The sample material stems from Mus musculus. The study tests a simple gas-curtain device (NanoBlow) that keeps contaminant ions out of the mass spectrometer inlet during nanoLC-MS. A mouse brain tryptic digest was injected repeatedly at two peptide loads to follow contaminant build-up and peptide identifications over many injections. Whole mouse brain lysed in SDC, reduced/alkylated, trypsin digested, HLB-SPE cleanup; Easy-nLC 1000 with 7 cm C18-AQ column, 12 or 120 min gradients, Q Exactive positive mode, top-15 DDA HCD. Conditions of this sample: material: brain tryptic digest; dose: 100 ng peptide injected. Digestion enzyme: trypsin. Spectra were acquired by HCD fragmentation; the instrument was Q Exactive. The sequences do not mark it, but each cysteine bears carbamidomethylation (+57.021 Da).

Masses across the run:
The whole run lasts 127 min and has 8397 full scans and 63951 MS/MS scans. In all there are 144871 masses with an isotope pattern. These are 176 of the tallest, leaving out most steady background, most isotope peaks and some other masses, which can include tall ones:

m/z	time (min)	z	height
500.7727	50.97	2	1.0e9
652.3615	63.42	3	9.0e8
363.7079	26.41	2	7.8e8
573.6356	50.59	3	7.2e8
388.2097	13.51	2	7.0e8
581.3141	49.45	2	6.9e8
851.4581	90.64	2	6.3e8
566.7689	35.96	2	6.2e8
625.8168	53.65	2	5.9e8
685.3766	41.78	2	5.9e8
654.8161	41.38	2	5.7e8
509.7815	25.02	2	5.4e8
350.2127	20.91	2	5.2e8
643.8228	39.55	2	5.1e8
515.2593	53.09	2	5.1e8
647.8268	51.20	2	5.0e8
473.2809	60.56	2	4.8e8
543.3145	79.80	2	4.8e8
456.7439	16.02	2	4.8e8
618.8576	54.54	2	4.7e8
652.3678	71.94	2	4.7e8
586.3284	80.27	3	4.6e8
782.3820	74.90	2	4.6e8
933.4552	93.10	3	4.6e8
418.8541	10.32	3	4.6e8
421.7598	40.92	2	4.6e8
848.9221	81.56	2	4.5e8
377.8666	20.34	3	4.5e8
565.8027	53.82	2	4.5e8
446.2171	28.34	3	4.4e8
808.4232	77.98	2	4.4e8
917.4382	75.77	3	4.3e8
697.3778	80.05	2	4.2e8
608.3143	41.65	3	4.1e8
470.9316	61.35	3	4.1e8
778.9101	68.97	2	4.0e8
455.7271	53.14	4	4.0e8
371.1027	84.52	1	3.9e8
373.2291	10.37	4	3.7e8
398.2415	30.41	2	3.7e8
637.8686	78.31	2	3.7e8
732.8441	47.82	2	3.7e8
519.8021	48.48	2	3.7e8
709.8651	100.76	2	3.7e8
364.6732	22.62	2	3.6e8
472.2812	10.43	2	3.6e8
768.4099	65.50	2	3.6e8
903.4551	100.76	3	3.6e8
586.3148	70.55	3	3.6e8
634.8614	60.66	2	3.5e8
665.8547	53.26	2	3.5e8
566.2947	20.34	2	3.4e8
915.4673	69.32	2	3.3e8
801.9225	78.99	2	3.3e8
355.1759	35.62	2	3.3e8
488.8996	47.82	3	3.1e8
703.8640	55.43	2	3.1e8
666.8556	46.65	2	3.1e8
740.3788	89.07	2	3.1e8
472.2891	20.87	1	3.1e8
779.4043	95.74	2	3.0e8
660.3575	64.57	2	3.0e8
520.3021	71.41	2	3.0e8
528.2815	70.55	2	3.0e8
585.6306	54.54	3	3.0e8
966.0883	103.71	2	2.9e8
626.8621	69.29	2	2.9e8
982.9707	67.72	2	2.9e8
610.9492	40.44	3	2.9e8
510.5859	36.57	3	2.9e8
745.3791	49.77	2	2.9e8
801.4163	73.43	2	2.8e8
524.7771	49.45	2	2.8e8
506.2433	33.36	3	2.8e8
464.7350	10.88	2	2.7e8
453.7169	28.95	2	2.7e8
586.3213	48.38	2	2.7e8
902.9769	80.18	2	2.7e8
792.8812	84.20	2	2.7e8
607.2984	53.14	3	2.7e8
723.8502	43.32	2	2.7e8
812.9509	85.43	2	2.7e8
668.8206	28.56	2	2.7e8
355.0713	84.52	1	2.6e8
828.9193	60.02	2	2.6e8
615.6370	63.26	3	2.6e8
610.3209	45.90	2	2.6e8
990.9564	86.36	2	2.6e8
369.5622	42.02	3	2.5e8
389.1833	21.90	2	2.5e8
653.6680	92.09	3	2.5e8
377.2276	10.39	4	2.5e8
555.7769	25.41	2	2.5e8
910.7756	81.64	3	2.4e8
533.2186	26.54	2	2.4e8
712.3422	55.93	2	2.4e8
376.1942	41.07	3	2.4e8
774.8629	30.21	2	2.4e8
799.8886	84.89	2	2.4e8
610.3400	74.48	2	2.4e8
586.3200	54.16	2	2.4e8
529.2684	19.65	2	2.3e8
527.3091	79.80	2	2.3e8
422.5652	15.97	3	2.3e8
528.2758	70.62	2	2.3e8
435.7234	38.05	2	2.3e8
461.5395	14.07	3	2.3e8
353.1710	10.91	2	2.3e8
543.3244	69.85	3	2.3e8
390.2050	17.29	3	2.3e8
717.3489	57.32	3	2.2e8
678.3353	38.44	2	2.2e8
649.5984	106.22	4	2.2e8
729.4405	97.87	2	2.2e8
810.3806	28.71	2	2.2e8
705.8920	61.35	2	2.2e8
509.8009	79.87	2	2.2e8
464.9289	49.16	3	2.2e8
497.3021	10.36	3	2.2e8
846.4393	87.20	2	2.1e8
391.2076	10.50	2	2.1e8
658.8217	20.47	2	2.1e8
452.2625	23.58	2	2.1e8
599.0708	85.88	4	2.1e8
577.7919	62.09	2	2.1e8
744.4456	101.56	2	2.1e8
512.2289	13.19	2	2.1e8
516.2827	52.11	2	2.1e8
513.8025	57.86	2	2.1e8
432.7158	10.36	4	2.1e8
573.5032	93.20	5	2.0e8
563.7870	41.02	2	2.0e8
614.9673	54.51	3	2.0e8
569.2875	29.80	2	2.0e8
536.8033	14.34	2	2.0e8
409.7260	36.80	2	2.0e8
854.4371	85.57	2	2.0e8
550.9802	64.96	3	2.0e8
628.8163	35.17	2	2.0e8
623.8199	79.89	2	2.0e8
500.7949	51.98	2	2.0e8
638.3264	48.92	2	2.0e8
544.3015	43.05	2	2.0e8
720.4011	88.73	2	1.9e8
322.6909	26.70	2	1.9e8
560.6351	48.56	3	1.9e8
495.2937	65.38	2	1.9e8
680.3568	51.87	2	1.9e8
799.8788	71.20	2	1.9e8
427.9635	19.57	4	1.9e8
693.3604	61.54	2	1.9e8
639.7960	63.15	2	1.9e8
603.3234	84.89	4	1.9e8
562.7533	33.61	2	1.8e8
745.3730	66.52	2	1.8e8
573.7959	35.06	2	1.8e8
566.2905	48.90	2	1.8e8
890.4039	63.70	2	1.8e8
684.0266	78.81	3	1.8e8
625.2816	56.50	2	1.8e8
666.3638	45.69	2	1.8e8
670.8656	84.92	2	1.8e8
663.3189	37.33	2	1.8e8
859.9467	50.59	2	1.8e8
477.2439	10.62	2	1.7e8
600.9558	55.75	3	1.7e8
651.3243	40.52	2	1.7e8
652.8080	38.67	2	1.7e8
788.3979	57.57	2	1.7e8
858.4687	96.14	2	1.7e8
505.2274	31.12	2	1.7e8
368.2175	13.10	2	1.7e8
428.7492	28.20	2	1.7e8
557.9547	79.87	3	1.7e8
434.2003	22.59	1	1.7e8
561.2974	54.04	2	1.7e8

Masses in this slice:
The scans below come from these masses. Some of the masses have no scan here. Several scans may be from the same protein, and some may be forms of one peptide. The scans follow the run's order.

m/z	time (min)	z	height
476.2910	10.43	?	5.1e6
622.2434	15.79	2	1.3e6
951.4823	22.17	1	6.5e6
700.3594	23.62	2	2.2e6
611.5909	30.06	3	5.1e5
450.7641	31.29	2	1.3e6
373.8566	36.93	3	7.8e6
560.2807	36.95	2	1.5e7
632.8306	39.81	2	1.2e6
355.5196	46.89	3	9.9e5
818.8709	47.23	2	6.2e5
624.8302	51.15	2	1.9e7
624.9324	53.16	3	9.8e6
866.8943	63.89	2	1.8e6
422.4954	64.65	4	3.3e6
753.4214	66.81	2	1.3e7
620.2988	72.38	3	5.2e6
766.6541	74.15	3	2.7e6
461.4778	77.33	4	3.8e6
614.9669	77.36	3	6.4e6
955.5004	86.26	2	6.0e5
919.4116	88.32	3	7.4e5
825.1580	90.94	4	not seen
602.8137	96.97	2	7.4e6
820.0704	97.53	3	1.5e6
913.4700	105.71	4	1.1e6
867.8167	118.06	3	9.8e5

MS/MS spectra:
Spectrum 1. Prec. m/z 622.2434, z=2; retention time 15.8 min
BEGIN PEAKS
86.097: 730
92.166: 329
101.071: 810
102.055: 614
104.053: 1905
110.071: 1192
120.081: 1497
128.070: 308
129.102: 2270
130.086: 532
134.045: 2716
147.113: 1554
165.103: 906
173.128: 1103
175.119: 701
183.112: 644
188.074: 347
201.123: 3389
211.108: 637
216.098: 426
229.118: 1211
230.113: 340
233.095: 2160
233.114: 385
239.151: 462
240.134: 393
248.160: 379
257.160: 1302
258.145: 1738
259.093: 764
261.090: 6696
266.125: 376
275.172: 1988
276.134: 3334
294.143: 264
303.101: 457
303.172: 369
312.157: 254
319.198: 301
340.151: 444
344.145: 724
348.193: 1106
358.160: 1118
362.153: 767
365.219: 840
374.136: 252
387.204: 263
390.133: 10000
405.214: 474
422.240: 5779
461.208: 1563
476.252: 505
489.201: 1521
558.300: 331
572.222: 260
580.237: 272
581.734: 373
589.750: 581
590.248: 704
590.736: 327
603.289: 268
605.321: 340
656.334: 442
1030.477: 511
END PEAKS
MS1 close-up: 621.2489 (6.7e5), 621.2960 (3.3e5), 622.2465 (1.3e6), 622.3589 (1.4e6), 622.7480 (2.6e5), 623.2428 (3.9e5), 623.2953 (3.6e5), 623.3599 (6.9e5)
First choice: none found

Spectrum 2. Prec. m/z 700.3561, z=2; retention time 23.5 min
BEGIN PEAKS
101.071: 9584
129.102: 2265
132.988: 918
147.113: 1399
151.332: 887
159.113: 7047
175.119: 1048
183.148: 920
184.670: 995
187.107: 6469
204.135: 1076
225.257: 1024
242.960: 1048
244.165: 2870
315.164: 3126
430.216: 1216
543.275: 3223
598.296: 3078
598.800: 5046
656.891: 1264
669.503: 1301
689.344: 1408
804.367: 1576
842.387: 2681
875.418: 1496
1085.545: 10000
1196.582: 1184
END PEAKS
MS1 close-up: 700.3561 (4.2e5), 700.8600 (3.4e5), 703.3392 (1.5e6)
First choice: SVQPLADDDSKPK
Certainty: 0.99
Next best: n/a
Matched peaks: 147.113 [y1]; 244.165 [y2]; 689.344 [y6]; 804.367 [y7]; 1085.545 [y10]; 543.275 [y10²⁺]; 187.107 [b2]; 315.164 [b3]; 129.102 [y1-H2O]; 1196.582 [y11-NH3]; 598.296 [y11-H2O²⁺]; 159.113 [a2]; 101.071 [immonium Q]

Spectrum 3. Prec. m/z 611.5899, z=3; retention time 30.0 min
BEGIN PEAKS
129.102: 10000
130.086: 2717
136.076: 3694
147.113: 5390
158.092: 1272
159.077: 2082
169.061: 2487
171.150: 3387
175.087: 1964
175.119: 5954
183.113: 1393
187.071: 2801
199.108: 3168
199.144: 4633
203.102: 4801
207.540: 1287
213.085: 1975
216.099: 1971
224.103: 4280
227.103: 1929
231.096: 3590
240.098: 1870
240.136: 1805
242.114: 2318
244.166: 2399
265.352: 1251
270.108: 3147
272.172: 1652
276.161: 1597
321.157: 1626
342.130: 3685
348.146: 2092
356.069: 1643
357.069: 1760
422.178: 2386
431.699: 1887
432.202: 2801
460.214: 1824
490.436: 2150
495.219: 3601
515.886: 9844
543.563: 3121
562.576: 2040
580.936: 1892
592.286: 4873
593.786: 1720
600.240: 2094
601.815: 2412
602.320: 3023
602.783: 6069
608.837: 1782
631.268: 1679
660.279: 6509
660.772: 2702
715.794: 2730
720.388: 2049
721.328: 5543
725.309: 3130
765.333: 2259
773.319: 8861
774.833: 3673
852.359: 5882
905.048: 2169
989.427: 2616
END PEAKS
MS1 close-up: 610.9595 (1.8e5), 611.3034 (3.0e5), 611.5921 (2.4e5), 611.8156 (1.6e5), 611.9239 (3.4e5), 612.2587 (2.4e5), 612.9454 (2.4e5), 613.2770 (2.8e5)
First choice: EGTPEDSQHMEGICSR
Certainty: 0.99
Next best: n/a
Matched peaks: 175.119 [y1]; 422.178 [y3]; 592.286 [y5]; 721.328 [y6]; 852.359 [y7]; 989.427 [y8]; 495.219 [y8²⁺]; 660.279 [y11²⁺]; 773.319 [y13²⁺]; 515.886 [y13³⁺]; 187.071 [b2]; 158.092 [y1-NH3]; 715.794 [y12-H2O²⁺]; 169.061 [b2-H2O]; 270.108 [b3-H2O]; 159.077 [a2]; 342.130 [int. PED]

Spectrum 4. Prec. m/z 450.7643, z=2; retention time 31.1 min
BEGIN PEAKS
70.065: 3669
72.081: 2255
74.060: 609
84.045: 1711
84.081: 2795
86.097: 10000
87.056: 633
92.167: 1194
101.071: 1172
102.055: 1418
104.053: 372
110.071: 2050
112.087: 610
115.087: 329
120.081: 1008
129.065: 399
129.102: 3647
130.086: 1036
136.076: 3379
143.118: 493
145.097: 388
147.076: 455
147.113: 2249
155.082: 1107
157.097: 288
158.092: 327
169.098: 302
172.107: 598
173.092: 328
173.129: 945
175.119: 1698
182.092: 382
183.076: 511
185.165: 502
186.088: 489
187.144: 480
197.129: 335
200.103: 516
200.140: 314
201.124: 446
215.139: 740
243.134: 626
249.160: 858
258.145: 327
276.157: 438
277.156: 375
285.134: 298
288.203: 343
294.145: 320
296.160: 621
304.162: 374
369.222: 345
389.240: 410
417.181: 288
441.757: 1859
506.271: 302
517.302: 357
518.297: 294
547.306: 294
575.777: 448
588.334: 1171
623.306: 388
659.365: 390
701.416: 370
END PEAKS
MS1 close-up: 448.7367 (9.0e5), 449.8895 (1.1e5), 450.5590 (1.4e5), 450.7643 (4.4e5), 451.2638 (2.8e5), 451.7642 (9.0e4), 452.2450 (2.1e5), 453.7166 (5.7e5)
First choice: QALAQLEK
Certainty: 0.99
Next best: n/a
Matched peaks: 147.113 [y1]; 276.157 [y2]; 389.240 [y3]; 517.302 [y4]; 588.334 [y5]; 701.416 [y6]; 200.103 [b2]; 129.102 [y1-H2O]; 130.086 [y1-NH3]; 258.145 [y2-H2O]; 182.092 [b2-H2O]; 183.076 [b2-NH3]; 296.160 [b3-NH3]; 101.071 [a1]; 172.107 [a2]; 441.757 [prec-H2O²⁺]; 84.045 [immonium E-H2O]; 84.081 [immonium K-NH3]; 86.097 [immonium L/I]; 102.055 [immonium E]

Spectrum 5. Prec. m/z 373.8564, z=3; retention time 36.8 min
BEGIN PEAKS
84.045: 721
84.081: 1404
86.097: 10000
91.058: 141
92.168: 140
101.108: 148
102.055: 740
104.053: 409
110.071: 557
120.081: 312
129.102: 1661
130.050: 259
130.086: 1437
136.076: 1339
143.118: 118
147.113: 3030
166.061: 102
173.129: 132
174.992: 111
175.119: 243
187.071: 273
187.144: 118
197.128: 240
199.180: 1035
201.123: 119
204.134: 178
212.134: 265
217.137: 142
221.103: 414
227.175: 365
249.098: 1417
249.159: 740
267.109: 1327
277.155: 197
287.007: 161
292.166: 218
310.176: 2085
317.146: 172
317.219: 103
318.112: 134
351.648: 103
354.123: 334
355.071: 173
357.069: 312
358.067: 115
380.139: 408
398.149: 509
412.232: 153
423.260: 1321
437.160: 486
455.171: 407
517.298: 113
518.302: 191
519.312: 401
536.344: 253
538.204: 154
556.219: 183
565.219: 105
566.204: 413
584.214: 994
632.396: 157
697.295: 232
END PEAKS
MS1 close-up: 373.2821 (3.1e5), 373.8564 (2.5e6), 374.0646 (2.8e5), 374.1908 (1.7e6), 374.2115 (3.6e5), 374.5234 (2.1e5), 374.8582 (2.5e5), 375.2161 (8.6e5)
First choice: EHMGEILYK
Certainty: 0.99
Next best: n/a
Matched peaks: 147.113 [y1]; 310.176 [y2]; 423.260 [y3]; 212.134 [y3²⁺]; 536.344 [y4]; 267.109 [b2]; 398.149 [b3]; 455.171 [b4]; 584.214 [b5]; 697.295 [b6]; 129.102 [y1-H2O]; 130.086 [y1-NH3]; 292.166 [y2-H2O]; 249.098 [b2-H2O]; 380.139 [b3-H2O]; 437.160 [b4-H2O]; 566.204 [b5-H2O]; 102.055 [a1]; 556.219 [a5]; 187.071 [int. GE]; 199.180 [int. IL-CO]; 227.175 [int. IL]; 249.159 [int. LY-CO]; 277.155 [int. LY]; 318.112 [int. MGE]; 84.045 [immonium E-H2O]; 84.081 [immonium K-NH3]; 86.097 [immonium L/I]; 101.108 [immonium K]; 104.053 [immonium M]; 110.071 [immonium H]; 136.076 [immonium Y]

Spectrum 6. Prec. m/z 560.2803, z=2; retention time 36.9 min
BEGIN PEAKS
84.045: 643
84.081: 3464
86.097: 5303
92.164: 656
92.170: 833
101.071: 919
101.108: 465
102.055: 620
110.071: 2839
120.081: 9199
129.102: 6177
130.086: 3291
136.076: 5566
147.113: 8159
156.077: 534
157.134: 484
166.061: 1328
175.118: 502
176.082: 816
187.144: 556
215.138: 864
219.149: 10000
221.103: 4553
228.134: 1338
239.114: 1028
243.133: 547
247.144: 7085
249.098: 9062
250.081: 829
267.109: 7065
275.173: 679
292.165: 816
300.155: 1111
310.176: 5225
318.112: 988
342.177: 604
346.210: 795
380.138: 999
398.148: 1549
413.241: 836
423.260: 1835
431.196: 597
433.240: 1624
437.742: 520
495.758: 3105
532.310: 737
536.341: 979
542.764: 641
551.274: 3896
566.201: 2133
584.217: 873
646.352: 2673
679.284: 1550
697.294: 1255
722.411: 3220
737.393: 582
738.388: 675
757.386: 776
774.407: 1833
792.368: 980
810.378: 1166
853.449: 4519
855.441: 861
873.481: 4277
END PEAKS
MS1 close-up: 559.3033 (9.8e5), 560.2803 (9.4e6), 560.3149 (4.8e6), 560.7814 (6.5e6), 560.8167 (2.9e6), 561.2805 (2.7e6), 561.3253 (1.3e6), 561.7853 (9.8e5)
The same neutral mass as scan 5, in a different charge state and at about the same time. The peaks in common include scan 5's b2, b3, b5, b6, y1, y2, y3 and y4.
First choice: EHMGEILYK
Certainty: 0.99
Next best: n/a
Matched peaks: 147.113 [y1]; 310.176 [y2]; 423.260 [y3]; 536.341 [y4]; 722.411 [y6]; 853.449 [y7]; 495.758 [y8²⁺]; 267.109 [b2]; 398.148 [b3]; 584.217 [b5]; 697.294 [b6]; 810.378 [b7]; 129.102 [y1-H2O]; 130.086 [y1-NH3]; 292.165 [y2-H2O]; 249.098 [b2-H2O]; 380.138 [b3-H2O]; 566.201 [b5-H2O]; 679.284 [b6-H2O]; 792.368 [b7-H2O]; 102.055 [a1]; 239.114 [a2]; 551.274 [prec-H2O²⁺]; 215.138 [int. EI-CO]; 243.133 [int. EI]; 300.155 [int. GEI]; 318.112 [int. MGE]; 413.241 [int. GEIL]; 431.196 [int. MGEI]; 84.045 [immonium E-H2O]; 84.081 [immonium K-NH3]; 86.097 [immonium L/I]; 101.108 [immonium K]; 110.071 [immonium H]; 136.076 [immonium Y]
Looks chimeric with: FVVQNVSAQK [z=2] - 247.144 [b2]; 275.173 [y2]; 346.210 [b3]; 433.240 [y4]; 532.310 [y5]; 646.352 [y6]; 774.407 [y7]; 873.481 [y8]

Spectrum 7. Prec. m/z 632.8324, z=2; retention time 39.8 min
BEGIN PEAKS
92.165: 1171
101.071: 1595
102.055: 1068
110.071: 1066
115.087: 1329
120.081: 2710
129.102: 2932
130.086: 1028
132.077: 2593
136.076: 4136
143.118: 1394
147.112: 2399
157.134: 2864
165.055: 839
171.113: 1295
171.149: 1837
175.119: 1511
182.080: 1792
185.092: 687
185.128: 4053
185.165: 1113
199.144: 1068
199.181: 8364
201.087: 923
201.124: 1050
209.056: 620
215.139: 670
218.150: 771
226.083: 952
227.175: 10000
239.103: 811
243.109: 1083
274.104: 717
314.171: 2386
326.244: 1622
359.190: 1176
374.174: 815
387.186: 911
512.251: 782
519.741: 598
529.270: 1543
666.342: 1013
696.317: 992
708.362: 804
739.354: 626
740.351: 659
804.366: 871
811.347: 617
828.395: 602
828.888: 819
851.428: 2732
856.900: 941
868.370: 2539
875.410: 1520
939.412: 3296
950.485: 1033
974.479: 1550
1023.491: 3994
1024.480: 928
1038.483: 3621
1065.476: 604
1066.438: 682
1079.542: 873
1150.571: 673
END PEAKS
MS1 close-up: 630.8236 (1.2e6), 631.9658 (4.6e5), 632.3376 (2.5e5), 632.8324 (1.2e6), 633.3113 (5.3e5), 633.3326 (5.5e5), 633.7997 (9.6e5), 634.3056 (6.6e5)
First choice: ILVAGDTM[Oxidation]DSVK
Certainty: 0.99
Next best: n/a
Matched peaks: 147.112 [y1]; 696.317 [y6]; 811.347 [y7]; 868.370 [y8]; 939.412 [y9]; 1038.483 [y10]; 519.741 [y10²⁺]; 227.175 [b2]; 326.244 [b3]; 129.102 [y1-H2O]; 130.086 [y1-NH3]; 875.410 [y9-CH4SO]; 974.479 [y10-CH4SO]; 199.181 [a2]; 274.104 [int. GDT]

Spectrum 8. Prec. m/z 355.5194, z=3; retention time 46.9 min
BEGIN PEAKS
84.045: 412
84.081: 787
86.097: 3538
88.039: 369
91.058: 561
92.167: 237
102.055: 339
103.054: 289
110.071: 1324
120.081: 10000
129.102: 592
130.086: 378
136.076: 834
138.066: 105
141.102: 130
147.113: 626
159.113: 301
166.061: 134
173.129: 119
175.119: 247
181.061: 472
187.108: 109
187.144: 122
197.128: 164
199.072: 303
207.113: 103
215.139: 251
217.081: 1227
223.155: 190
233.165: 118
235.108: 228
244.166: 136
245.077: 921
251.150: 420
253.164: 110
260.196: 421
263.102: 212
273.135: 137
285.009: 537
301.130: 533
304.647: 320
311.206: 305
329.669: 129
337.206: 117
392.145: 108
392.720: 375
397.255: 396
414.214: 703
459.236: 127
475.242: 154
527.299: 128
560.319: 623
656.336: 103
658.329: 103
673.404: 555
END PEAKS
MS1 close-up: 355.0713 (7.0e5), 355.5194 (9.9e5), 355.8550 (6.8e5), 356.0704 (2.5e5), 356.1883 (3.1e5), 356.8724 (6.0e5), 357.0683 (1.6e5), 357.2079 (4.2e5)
First choice: FDELYHLK
Certainty: 0.99
Next best: n/a
Matched peaks: 147.113 [y1]; 260.196 [y2]; 397.255 [y3]; 560.319 [y4]; 673.404 [y5]; 337.206 [y5²⁺]; 459.236 [y7²⁺]; 263.102 [b2]; 392.145 [b3]; 129.102 [y1-H2O]; 130.086 [y1-NH3]; 392.720 [y6-H2O²⁺]; 235.108 [a2]; 217.081 [int. DE-CO]; 223.155 [int. HL-CO]; 245.077 [int. DE]; 251.150 [int. HL]; 273.135 [int. YH-CO]; 301.130 [int. YH]; 414.214 [int. LYH]; 527.299 [int. LYHL]; 84.045 [immonium E-H2O]; 84.081 [immonium K-NH3]; 86.097 [immonium L/I]; 88.039 [immonium D]; 102.055 [immonium E]; 110.071 [immonium H]; 120.081 [immonium F]; 136.076 [immonium Y]

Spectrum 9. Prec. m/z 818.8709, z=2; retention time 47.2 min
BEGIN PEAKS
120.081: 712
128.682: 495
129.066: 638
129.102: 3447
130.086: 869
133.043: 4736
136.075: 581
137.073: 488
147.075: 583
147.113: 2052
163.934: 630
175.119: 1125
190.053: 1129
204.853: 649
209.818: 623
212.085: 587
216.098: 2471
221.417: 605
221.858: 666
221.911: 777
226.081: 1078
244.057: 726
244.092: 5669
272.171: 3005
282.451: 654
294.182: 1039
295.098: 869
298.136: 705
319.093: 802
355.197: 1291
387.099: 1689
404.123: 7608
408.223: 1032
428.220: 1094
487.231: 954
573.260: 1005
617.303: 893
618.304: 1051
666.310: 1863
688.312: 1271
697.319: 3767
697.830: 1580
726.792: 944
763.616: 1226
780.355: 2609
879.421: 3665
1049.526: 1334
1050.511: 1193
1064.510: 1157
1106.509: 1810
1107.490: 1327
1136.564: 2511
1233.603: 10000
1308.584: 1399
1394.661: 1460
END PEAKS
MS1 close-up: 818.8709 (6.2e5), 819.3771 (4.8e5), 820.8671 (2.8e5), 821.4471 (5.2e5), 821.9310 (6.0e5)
First choice: NECPSGIVNEENFK
Certainty: 0.99
Next best: n/a
Matched peaks: 147.113 [y1]; 294.182 [y2]; 408.223 [y3]; 666.310 [y5]; 780.355 [y6]; 879.421 [y7]; 1049.526 [y9]; 1136.564 [y10]; 1233.603 [y11]; 617.303 [y11²⁺]; 697.319 [y12²⁺]; 244.092 [b2]; 404.123 [b3]; 129.102 [y1-H2O]; 130.086 [y1-NH3]; 688.312 [y12-H2O²⁺]; 226.081 [b2-H2O]; 387.099 [b3-NH3]; 216.098 [a2]; 355.197 [int. PSGI]; 120.081 [immonium F]; 133.043 [immonium C(cam)]

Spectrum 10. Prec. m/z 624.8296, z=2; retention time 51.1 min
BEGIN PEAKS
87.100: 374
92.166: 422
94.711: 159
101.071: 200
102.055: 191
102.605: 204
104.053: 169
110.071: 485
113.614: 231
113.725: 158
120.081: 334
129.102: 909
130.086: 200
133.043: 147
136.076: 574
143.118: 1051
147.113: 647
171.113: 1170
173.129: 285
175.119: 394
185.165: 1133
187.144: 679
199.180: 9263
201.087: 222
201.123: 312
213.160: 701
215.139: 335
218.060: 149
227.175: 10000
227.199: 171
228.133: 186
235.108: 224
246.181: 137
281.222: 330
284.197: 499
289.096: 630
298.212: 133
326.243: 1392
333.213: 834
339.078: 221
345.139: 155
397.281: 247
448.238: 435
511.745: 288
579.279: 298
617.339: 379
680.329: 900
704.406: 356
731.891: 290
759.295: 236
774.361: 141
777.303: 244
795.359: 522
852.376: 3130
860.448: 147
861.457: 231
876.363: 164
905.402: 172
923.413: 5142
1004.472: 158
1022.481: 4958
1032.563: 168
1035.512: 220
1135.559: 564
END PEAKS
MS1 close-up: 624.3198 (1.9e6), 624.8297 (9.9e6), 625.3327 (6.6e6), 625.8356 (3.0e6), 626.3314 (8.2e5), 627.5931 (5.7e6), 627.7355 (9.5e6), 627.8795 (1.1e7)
Relative to scan 7, this peptide measures about 16.01 Da lighter. The peaks in common include that scan's b2, b3 and y1. Shifted by that mass, divided by the ion's charge: that scan's y7 to 795.359, y8 to 852.376, y9 to 923.413, y10 to 1022.481, y10²⁺ to 511.745.
First choice: ILVAGDTMDSVK
Certainty: 0.99
Next best: n/a
Matched peaks: 147.113 [y1]; 246.181 [y2]; 333.213 [y3]; 448.238 [y4]; 579.279 [y5]; 680.329 [y6]; 795.359 [y7]; 852.376 [y8]; 923.413 [y9]; 1022.481 [y10]; 511.745 [y10²⁺]; 1135.559 [y11]; 227.175 [b2]; 326.243 [b3]; 397.281 [b4]; 129.102 [y1-H2O]; 130.086 [y1-NH3]; 905.402 [y9-H2O]; 1004.472 [y10-H2O]; 199.180 [a2]; 143.118 [int. VA-CO]; 171.113 [int. VA]; 185.165 [int. LV-CO]; 213.160 [int. LV]; 228.133 [int. VAG]; 284.197 [int. LVA]; 345.139 [int. AGDT]; 104.053 [immonium M]

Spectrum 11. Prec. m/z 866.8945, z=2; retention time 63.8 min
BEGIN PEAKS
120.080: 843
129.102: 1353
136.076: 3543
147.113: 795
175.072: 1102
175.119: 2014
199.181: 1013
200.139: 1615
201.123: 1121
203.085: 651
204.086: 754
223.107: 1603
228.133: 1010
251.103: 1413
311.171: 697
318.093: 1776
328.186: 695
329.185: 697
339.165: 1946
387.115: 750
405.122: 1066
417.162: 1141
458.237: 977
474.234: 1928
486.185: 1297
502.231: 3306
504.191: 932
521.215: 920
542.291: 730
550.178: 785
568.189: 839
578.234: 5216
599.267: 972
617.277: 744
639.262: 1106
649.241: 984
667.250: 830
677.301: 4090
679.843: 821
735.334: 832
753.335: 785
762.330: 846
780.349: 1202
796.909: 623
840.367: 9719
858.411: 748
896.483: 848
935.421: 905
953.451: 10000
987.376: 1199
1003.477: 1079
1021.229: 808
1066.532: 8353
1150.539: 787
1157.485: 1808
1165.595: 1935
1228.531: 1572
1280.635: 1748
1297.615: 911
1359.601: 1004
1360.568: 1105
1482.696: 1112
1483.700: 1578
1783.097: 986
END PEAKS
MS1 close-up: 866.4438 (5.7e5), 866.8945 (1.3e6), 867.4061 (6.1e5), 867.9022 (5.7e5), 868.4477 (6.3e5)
First choice: YSN[Deamidated]SDVIIYVGCGER
Certainty: 0.98
Next best: n/a
Matched peaks: 175.119 [y1]; 521.215 [y4]; 578.234 [y5]; 677.301 [y6]; 840.367 [y7]; 953.451 [y8]; 1066.532 [y9]; 1165.595 [y10]; 1280.635 [y11]; 1482.696 [y13]; 251.103 [b2]; 568.189 [b5]; 667.250 [b6]; 780.349 [b7]; 504.191 [y4-NH3]; 550.178 [b5-H2O]; 649.241 [b6-H2O]; 762.330 [b7-H2O]; 223.107 [a2]; 639.262 [a6]; 318.093 [int. N[Deamidated]SD]; 328.186 [int. DVI]; 417.162 [int. N[Deamidated]SDV]; 136.076 [immonium Y]; 1483.700 [y13 isotope]

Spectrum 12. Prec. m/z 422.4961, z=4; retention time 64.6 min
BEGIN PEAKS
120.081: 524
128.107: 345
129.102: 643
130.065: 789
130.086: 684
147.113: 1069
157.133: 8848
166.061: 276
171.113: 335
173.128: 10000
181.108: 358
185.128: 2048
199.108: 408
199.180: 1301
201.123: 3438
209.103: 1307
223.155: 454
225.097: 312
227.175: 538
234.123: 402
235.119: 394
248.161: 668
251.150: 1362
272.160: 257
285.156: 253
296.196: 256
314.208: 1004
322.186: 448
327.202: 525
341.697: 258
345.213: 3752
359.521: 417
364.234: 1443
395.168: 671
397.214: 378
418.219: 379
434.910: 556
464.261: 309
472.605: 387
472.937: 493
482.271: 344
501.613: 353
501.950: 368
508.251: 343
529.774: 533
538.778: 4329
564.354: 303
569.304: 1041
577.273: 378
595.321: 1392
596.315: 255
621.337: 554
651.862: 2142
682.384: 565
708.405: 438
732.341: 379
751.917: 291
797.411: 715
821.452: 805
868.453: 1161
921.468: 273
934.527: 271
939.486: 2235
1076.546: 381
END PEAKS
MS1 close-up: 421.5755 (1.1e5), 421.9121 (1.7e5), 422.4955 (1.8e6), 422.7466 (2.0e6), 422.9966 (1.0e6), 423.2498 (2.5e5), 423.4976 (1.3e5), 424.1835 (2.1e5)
First choice: ALSLLLHAADISHPTK
Certainty: 0.99
Next best: n/a
Matched peaks: 147.113 [y1]; 248.161 [y2]; 345.213 [y3]; 482.271 [y4]; 569.304 [y5]; 285.156 [y5²⁺]; 682.384 [y6]; 341.697 [y6²⁺]; 797.411 [y7]; 868.453 [y8]; 939.486 [y9]; 1076.546 [y10]; 538.778 [y10²⁺]; 359.521 [y10³⁺]; 595.321 [y11²⁺]; 397.214 [y11³⁺]; 651.862 [y12²⁺]; 434.910 [y12³⁺]; 708.405 [y13²⁺]; 472.605 [y13³⁺]; 751.917 [y14²⁺]; 501.613 [y14³⁺]; 185.128 [b2]; 272.160 [b3]; 129.102 [y1-H2O]; 130.086 [y1-NH3]; 327.202 [y3-H2O]; 464.261 [y4-H2O]; 921.468 [y9-H2O]; 529.774 [y10-H2O²⁺]; 157.133 [a2]; 171.113 [int. PT-CO]; 173.128 [int. LS-CO]; 181.108 [int. HA-CO]; 199.108 [int. PT]; 199.180 [int. LL-CO]; 201.123 [int. LS]; 209.103 [int. HA]; 223.155 [int. LH-CO]; 225.097 [int. SH]; 227.175 [int. LL]; 235.119 [int. HP]; 251.150 [int. LH]; 296.196 [int. LSL-H2O]; 314.208 [int. LSL]; 322.186 [int. LHA]; 364.234 [int. LLH]; 395.168 [int. HAAD]; 472.937 [y13³⁺ isotope]; 501.950 [y14³⁺ isotope]

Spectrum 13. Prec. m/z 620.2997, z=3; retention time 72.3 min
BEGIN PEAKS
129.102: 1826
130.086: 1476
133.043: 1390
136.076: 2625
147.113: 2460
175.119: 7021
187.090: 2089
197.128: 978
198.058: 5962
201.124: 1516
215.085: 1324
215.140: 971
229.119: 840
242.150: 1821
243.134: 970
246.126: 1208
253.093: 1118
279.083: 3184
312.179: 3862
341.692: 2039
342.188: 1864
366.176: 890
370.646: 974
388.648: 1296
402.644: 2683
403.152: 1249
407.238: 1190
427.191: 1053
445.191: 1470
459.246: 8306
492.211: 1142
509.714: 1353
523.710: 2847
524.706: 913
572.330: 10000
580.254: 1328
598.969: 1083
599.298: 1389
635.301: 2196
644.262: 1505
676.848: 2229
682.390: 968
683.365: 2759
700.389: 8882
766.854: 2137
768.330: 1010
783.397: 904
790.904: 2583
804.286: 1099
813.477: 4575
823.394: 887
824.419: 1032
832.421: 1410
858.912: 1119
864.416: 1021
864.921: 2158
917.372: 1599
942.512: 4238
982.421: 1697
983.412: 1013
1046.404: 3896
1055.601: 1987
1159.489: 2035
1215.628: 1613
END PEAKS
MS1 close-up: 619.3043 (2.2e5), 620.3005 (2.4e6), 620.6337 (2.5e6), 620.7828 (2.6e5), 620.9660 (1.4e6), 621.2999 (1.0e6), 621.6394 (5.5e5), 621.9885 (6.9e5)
First choice: MM[Oxidation]LDHCLELQLFHR
Certainty: 0.50
Next best: M[Oxidation]MLDHCLELQLFHR (0.45)
Matched peaks under the best match: 175.119 [y1]; 312.179 [y2]; 459.246 [y3]; 572.330 [y4]; 700.389 [y5]; 813.477 [y6]; 407.238 [y6²⁺]; 942.512 [y7]; 1055.601 [y8]; 1215.628 [y9]; 676.848 [y10²⁺]; 790.904 [y12²⁺]; 864.416 [y13²⁺]; 279.083 [b2]; 644.262 [b5]; 804.286 [b6]; 402.644 [b6²⁺]; 917.372 [b7]; 1046.404 [b8]; 523.710 [b8²⁺]; 1159.489 [b9]; 580.254 [b9²⁺]; 683.365 [y5-NH3]; 342.188 [y5-NH3²⁺]; 832.421 [y13-CH4SO²⁺]; 215.085 [b2-CH4SO]; 201.124 [int. LD-CO]; 215.140 [int. LE-CO]; 229.119 [int. LD]; 242.150 [int. LQ]; 243.134 [int. LE]; 253.093 [int. DH]; 366.176 [int. LDH]; 133.043 [immonium C(cam)]

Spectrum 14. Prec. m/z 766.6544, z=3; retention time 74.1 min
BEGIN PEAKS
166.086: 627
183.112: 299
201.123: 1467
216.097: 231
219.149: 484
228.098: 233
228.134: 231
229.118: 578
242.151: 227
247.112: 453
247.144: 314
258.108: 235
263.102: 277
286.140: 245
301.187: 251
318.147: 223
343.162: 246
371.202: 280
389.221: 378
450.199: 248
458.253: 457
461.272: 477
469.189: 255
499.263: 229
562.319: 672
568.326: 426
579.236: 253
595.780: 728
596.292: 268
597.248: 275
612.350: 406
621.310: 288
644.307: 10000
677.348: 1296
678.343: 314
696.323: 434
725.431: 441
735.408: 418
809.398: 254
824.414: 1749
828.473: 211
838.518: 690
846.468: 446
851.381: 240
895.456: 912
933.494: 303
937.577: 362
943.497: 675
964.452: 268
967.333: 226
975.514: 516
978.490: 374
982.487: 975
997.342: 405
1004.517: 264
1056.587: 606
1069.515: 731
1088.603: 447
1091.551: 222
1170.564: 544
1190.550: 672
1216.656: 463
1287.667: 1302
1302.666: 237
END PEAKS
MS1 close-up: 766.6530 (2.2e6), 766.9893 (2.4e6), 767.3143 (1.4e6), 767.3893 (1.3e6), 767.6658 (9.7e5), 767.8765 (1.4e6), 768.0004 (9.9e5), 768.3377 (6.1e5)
First choice: DLNSQADSLMTSSAFDTSQVK + an iron(III) ion in place of three protons (+52.911 Da) (site open)
Certainty: 0.90
Next best: n/a
Matched peaks: 461.272 [y4]; 562.319 [y5]; 677.348 [y6]; 824.414 [y7]; 895.456 [y8]; 982.487 [y9]; 1069.515 [y10]; 1170.564 [y11]; 229.118 [b2]; 343.162 [b3]; 997.342 [b9]; 201.123 [a2]

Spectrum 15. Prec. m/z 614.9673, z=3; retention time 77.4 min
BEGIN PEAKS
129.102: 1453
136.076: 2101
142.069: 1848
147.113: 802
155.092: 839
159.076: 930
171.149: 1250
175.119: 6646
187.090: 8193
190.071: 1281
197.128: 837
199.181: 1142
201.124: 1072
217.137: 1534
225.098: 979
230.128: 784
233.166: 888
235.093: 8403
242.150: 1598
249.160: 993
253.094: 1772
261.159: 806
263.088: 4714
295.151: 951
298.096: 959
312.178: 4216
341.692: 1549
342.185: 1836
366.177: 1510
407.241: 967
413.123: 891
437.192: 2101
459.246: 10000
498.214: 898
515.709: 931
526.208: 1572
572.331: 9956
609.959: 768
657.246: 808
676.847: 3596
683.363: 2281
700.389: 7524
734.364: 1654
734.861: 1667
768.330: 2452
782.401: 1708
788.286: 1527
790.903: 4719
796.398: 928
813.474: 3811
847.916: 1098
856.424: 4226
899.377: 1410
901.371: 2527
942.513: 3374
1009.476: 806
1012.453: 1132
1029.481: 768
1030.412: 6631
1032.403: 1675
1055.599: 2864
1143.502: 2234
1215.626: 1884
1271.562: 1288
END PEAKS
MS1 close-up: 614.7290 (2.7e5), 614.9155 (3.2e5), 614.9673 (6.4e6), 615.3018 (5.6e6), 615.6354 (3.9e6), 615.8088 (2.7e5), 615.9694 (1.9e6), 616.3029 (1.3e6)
First choice: MMLDHCLELQLFHR
Certainty: 0.99
Next best: n/a
Matched peaks: 175.119 [y1]; 312.178 [y2]; 459.246 [y3]; 230.128 [y3²⁺]; 572.331 [y4]; 700.389 [y5]; 813.474 [y6]; 407.241 [y6²⁺]; 942.513 [y7]; 1055.599 [y8]; 1215.626 [y9]; 676.847 [y10²⁺]; 734.364 [y11²⁺]; 790.903 [y12²⁺]; 856.424 [y13²⁺]; 263.088 [b2]; 788.286 [b6]; 901.371 [b7]; 1030.412 [b8]; 515.709 [b8²⁺]; 1143.502 [b9]; 1271.562 [b10]; 295.151 [y2-NH3]; 683.363 [y5-NH3]; 342.185 [y5-NH3²⁺]; 847.916 [y13-NH3²⁺]; 235.093 [a2]; 225.098 [int. DH-CO]; 233.166 [int. LF-CO]; 242.150 [int. LQ]; 253.094 [int. DH]; 261.159 [int. LF]; 298.096 [int. HC]; 366.177 [int. LDH]; 413.123 [int. DHC]; 526.208 [int. LDHC]; 734.861 [y11²⁺ isotope]

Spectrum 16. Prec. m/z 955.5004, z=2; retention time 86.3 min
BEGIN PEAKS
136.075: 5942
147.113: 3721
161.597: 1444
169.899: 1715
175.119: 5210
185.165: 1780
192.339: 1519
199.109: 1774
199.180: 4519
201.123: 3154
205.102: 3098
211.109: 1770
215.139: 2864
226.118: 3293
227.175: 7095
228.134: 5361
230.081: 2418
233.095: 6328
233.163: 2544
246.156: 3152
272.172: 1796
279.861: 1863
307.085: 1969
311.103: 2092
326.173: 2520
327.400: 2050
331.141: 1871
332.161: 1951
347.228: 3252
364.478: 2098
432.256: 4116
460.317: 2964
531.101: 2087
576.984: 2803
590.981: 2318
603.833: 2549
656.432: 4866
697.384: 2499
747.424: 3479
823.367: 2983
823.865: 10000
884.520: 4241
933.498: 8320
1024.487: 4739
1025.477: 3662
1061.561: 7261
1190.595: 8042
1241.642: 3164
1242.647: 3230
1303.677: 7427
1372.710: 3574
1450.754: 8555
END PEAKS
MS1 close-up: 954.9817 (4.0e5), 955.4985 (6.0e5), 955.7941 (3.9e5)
First choice: TMVQFLEQGETTLSVAR
Certainty: 0.99
Next best: n/a
Matched peaks: 175.119 [y1]; 246.156 [y2]; 432.256 [y4]; 747.424 [y7]; 933.498 [y9]; 1061.561 [y10]; 1190.595 [y11]; 1303.677 [y12]; 1450.754 [y13]; 233.095 [b2]; 332.161 [b3]; 205.102 [a2]

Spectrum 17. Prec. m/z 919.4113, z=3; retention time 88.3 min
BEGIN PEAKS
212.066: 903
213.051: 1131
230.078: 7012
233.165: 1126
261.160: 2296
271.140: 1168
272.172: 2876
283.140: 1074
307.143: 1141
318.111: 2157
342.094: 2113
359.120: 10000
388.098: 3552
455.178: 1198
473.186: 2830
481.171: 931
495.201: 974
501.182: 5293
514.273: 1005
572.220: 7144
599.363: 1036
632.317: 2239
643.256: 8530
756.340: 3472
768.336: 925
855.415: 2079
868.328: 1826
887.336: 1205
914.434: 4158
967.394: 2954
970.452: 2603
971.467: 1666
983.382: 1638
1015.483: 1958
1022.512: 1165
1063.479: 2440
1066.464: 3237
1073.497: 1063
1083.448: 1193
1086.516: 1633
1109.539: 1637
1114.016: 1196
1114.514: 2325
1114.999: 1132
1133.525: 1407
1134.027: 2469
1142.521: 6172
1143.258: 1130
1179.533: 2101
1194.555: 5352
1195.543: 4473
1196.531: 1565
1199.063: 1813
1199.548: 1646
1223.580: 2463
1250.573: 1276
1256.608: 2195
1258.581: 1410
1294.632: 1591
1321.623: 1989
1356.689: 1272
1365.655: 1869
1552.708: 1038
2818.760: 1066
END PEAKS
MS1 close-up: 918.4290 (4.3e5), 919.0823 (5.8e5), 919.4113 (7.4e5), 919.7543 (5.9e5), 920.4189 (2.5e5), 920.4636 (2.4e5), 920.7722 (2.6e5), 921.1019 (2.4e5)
First choice: DNEIGTWSDWSVAAHATPWTEEPR at M+1
Certainty: 0.45
Next best: n/a
Matched peaks: 272.172 [y2]; 914.434 [y7]; 1015.483 [y8]; 1086.516 [y9]; 1223.580 [y10]; 1294.632 [y11]; 1365.655 [y12]; 970.452 [y17²⁺]; 1063.479 [y18²⁺]; 1114.016 [y19²⁺]; 1142.521 [y20²⁺]; 1199.063 [y21²⁺]; 230.078 [b2]; 359.120 [b3]; 1133.525 [y20-H2O²⁺]; 1134.027 [y20-NH3²⁺]; 212.066 [b2-H2O]; 213.051 [b2-NH3]; 342.094 [b3-NH3]; 455.178 [b4-NH3]; 1114.514 [y19²⁺ isotope]

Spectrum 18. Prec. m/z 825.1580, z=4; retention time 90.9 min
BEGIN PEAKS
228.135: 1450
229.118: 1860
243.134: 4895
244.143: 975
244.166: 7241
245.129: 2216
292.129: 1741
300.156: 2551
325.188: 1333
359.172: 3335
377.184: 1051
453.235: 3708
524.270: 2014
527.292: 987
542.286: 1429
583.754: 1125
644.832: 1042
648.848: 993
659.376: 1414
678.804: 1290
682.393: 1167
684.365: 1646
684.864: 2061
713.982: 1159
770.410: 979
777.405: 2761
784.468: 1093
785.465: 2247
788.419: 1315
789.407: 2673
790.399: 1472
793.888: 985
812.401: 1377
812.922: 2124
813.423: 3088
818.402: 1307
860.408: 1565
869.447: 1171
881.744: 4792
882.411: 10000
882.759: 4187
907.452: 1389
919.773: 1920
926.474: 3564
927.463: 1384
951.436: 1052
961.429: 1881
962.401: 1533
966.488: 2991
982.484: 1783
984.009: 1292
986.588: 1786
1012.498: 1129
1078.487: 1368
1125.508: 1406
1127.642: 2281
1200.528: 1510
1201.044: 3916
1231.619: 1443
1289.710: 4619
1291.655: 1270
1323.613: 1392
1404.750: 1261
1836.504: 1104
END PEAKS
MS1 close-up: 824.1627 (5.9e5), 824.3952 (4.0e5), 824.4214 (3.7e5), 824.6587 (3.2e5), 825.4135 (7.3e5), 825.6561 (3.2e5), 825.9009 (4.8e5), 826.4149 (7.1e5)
First choice: EAFCLSHQEVATANLAWASVAIHQVQVCR at M+2
Certainty: 0.30
Next best: EAFCLSHQEVATAN[Deamidated]LAWASVAIHQVQVCR at M+1 (0.25); EAFCLSHQ[Deamidated]EVATANLAWASVAIHQVQVCR at M+1 (0.05)
Matched peaks under the best match: 789.407 [y6]; 926.474 [y7]; 648.848 [y11²⁺]; 684.365 [y12²⁺]; 777.405 [y13²⁺]; 812.922 [y14²⁺]; 542.286 [y14³⁺]; 678.804 [b12-NH3²⁺]; 684.864 [y12²⁺ isotope]; 813.423 [y14²⁺ isotope]

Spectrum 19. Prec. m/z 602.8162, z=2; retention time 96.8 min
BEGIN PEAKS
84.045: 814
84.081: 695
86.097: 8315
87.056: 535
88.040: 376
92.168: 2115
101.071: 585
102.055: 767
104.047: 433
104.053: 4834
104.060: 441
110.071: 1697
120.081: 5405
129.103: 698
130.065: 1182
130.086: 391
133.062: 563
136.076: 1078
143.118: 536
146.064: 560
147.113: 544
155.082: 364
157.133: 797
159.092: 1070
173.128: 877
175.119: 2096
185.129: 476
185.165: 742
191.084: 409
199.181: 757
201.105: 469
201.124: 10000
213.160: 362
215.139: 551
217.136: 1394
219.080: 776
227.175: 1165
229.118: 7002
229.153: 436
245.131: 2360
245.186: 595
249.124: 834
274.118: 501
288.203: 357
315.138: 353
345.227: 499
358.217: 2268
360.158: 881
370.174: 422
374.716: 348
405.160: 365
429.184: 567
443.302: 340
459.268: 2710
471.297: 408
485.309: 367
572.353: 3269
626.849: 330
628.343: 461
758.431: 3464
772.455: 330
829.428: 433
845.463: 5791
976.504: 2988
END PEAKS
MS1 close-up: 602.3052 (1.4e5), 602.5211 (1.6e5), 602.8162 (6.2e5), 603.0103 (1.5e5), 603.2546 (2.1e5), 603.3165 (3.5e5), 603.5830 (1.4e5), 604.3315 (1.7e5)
First choice: DLMSWINGIR
Certainty: 0.99
Next best: n/a
Matched peaks: 175.119 [y1]; 288.203 [y2]; 345.227 [y3]; 459.268 [y4]; 572.353 [y5]; 758.431 [y6]; 845.463 [y7]; 976.504 [y8]; 229.118 [b2]; 360.158 [b3]; 429.184 [b4-H2O]; 88.040 [a1]; 201.124 [a2]; 191.084 [int. MS-CO]; 217.136 [int. LM-CO]; 219.080 [int. MS]; 245.131 [int. LM]; 274.118 [int. SW]; 405.160 [int. MSW]; 86.097 [immonium L/I]; 87.056 [immonium N]; 104.053 [immonium M]; 159.092 [immonium W]

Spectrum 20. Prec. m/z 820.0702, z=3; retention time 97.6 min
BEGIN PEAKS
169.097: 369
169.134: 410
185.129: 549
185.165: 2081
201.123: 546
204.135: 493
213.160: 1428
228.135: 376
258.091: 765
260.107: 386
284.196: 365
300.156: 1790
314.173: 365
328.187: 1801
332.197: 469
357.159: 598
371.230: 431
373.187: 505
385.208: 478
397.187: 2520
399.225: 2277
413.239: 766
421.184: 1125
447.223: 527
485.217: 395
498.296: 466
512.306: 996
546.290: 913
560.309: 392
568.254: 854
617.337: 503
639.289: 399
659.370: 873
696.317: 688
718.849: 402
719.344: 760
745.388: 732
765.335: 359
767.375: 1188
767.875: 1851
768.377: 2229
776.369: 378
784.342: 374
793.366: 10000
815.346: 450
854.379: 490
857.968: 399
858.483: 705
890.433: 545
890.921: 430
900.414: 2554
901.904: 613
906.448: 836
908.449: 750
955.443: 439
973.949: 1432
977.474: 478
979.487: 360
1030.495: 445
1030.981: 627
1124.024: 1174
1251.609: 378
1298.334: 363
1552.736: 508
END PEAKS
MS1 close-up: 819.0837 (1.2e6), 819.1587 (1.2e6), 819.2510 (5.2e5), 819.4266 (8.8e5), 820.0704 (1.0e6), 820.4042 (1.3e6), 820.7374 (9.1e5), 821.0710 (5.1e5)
First choice: no confident match

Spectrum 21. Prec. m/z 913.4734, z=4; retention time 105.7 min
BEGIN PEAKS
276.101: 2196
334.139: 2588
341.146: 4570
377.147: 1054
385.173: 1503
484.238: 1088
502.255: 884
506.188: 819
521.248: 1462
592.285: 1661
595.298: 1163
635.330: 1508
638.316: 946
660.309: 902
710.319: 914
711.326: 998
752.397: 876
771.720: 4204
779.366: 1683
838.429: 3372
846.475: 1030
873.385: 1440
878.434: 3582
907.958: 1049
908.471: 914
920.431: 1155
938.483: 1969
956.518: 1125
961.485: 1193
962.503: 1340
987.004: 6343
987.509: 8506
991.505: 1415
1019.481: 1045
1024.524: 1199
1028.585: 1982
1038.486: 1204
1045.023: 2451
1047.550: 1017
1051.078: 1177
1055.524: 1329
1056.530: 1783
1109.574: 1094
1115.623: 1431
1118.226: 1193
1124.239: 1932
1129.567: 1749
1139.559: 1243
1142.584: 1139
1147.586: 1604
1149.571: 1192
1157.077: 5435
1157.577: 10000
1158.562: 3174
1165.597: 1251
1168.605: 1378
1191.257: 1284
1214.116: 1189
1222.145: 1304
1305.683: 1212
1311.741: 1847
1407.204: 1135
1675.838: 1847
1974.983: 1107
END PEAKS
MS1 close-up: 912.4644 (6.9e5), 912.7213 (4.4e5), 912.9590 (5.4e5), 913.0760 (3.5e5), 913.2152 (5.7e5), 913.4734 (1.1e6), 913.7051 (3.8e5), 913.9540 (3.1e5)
First choice: GEFLTTASMVSVLPQDPSLPCIHLFTATPHPER at M+2
Certainty: 0.85
Next best: GEFLTTASMVSVLPQ[Deamidated]DPSLPCIHLFTATPHPER at M+1 (0.05)
Matched peaks under the best match: 635.330 [y5]; 908.471 [y8]; 1055.524 [y9]; 1168.605 [y10]; 1305.683 [y11]; 1675.838 [y14]; 838.429 [y14²⁺]; 938.483 [y16²⁺]; 987.004 [y17²⁺]; 1157.077 [y20²⁺]; 771.720 [y20³⁺]; 334.139 [b3]; 521.248 [y4-NH3]; 1038.486 [y9-NH3]; 920.431 [b9-H2O]; 1019.481 [b10-H2O]; 341.146 [int. PQD]; 638.316 [int. PQDPSL]; 987.509 [y17²⁺ isotope]; 1056.530 [y9 isotope]; 1157.577 [y20²⁺ isotope]

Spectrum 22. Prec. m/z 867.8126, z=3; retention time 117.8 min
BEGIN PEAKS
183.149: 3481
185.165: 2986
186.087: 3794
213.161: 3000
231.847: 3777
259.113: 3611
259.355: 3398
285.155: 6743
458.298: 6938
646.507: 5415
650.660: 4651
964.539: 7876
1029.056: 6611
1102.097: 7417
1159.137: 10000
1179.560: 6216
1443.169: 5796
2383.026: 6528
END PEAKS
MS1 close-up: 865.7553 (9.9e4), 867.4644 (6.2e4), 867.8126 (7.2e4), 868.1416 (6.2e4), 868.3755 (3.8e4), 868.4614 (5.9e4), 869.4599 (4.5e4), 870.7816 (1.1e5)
First choice: NAVLFEAISLIIHHDSEPN[Deamidated]LLVR
Certainty: 0.40
Next best: n/a
Matched peaks: 964.539 [y17²⁺]; 1029.056 [y18²⁺]; 1159.137 [y20²⁺]; 186.087 [b2]; 285.155 [b3]

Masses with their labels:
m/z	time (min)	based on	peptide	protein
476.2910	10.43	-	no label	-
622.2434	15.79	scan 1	no label	-
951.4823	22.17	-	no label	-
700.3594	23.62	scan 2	SVQPLADDDSKPK	Pde1b
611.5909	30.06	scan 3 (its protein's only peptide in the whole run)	EGTPEDSQHMEGICSR	Ahi1 (rests on one peptide)
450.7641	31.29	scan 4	QALAQLEK	Cacnb1
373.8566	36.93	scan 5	EHMGEILYK	Atp6v1a
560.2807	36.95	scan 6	EHMGEILYK	Atp6v1a
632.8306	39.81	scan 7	ILVAGDTM[Oxidation]DSVK	Ap2a2
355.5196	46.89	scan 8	FDELYHLK	Dlgap4
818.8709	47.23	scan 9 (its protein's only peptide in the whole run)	NECPSGIVNEENFK	Kcnip2 (rests on one peptide)
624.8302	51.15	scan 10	ILVAGDTMDSVK	Ap2a2
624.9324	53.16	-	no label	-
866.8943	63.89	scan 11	YSN[Deamidated]SDVIIYVGCGER	Atp6v1a
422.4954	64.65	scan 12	ALSLLLHAADISHPTK	Pde1b
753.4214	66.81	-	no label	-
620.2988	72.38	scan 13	MM[Oxidation]LDHCLELQLFHR (site uncertain)	Sptan1
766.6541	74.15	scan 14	DLNSQADSLMTSSAFDTSQVK plus an iron(III) ion in place of three protons (+52.911 Da), site not determined	Sptan1
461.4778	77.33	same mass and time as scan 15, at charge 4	MMLDHCLELQLFHR	Sptan1
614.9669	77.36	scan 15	MMLDHCLELQLFHR	Sptan1
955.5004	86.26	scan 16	TMVQFLEQGETTLSVAR	Fahd2a
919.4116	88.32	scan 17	DNEIGTWSDWSVAAHATPWTEEPR at M+1 (only a guess)	Cntfr, if the peptide is right
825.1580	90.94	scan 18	EAFCLSHQEVATANLAWASVAIHQVQVCR at M+2 (only a guess)	Pde10a, if the peptide is right
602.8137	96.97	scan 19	DLMSWINGIR	Sptan1
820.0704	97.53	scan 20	no label	-
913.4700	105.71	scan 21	GEFLTTASMVSVLPQDPSLPCIHLFTATPHPER at M+2	Scrn3
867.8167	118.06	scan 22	NAVLFEAISLIIHHDSEPN[Deamidated]LLVR (only a guess)	Ap2a2, if the peptide is right

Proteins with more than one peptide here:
- Scans 2 and 12: 2 peptides of Dual specificity calcium/calmodulin-dependent 3',5'-cyclic nucleotide phosphodiesterase 1B (Pde1b, Q01065). These scans cover residues 360-375 and 442-454 of its 535 residues.
- Scans 5, 6 and 11: 2 peptides of V-type proton ATPase catalytic subunit A (Atp6v1a, P50516). These scans cover residues 266-280 and 572-580 of its 617 residues.
- Scans 13, 14, 15 and 19: 3 peptides of Spectrin alpha chain, non-erythrocytic 1 (Sptan1, P16546). These scans cover residues 1350-1359, 1439-1452 and 1716-1736 of its 2472 residues.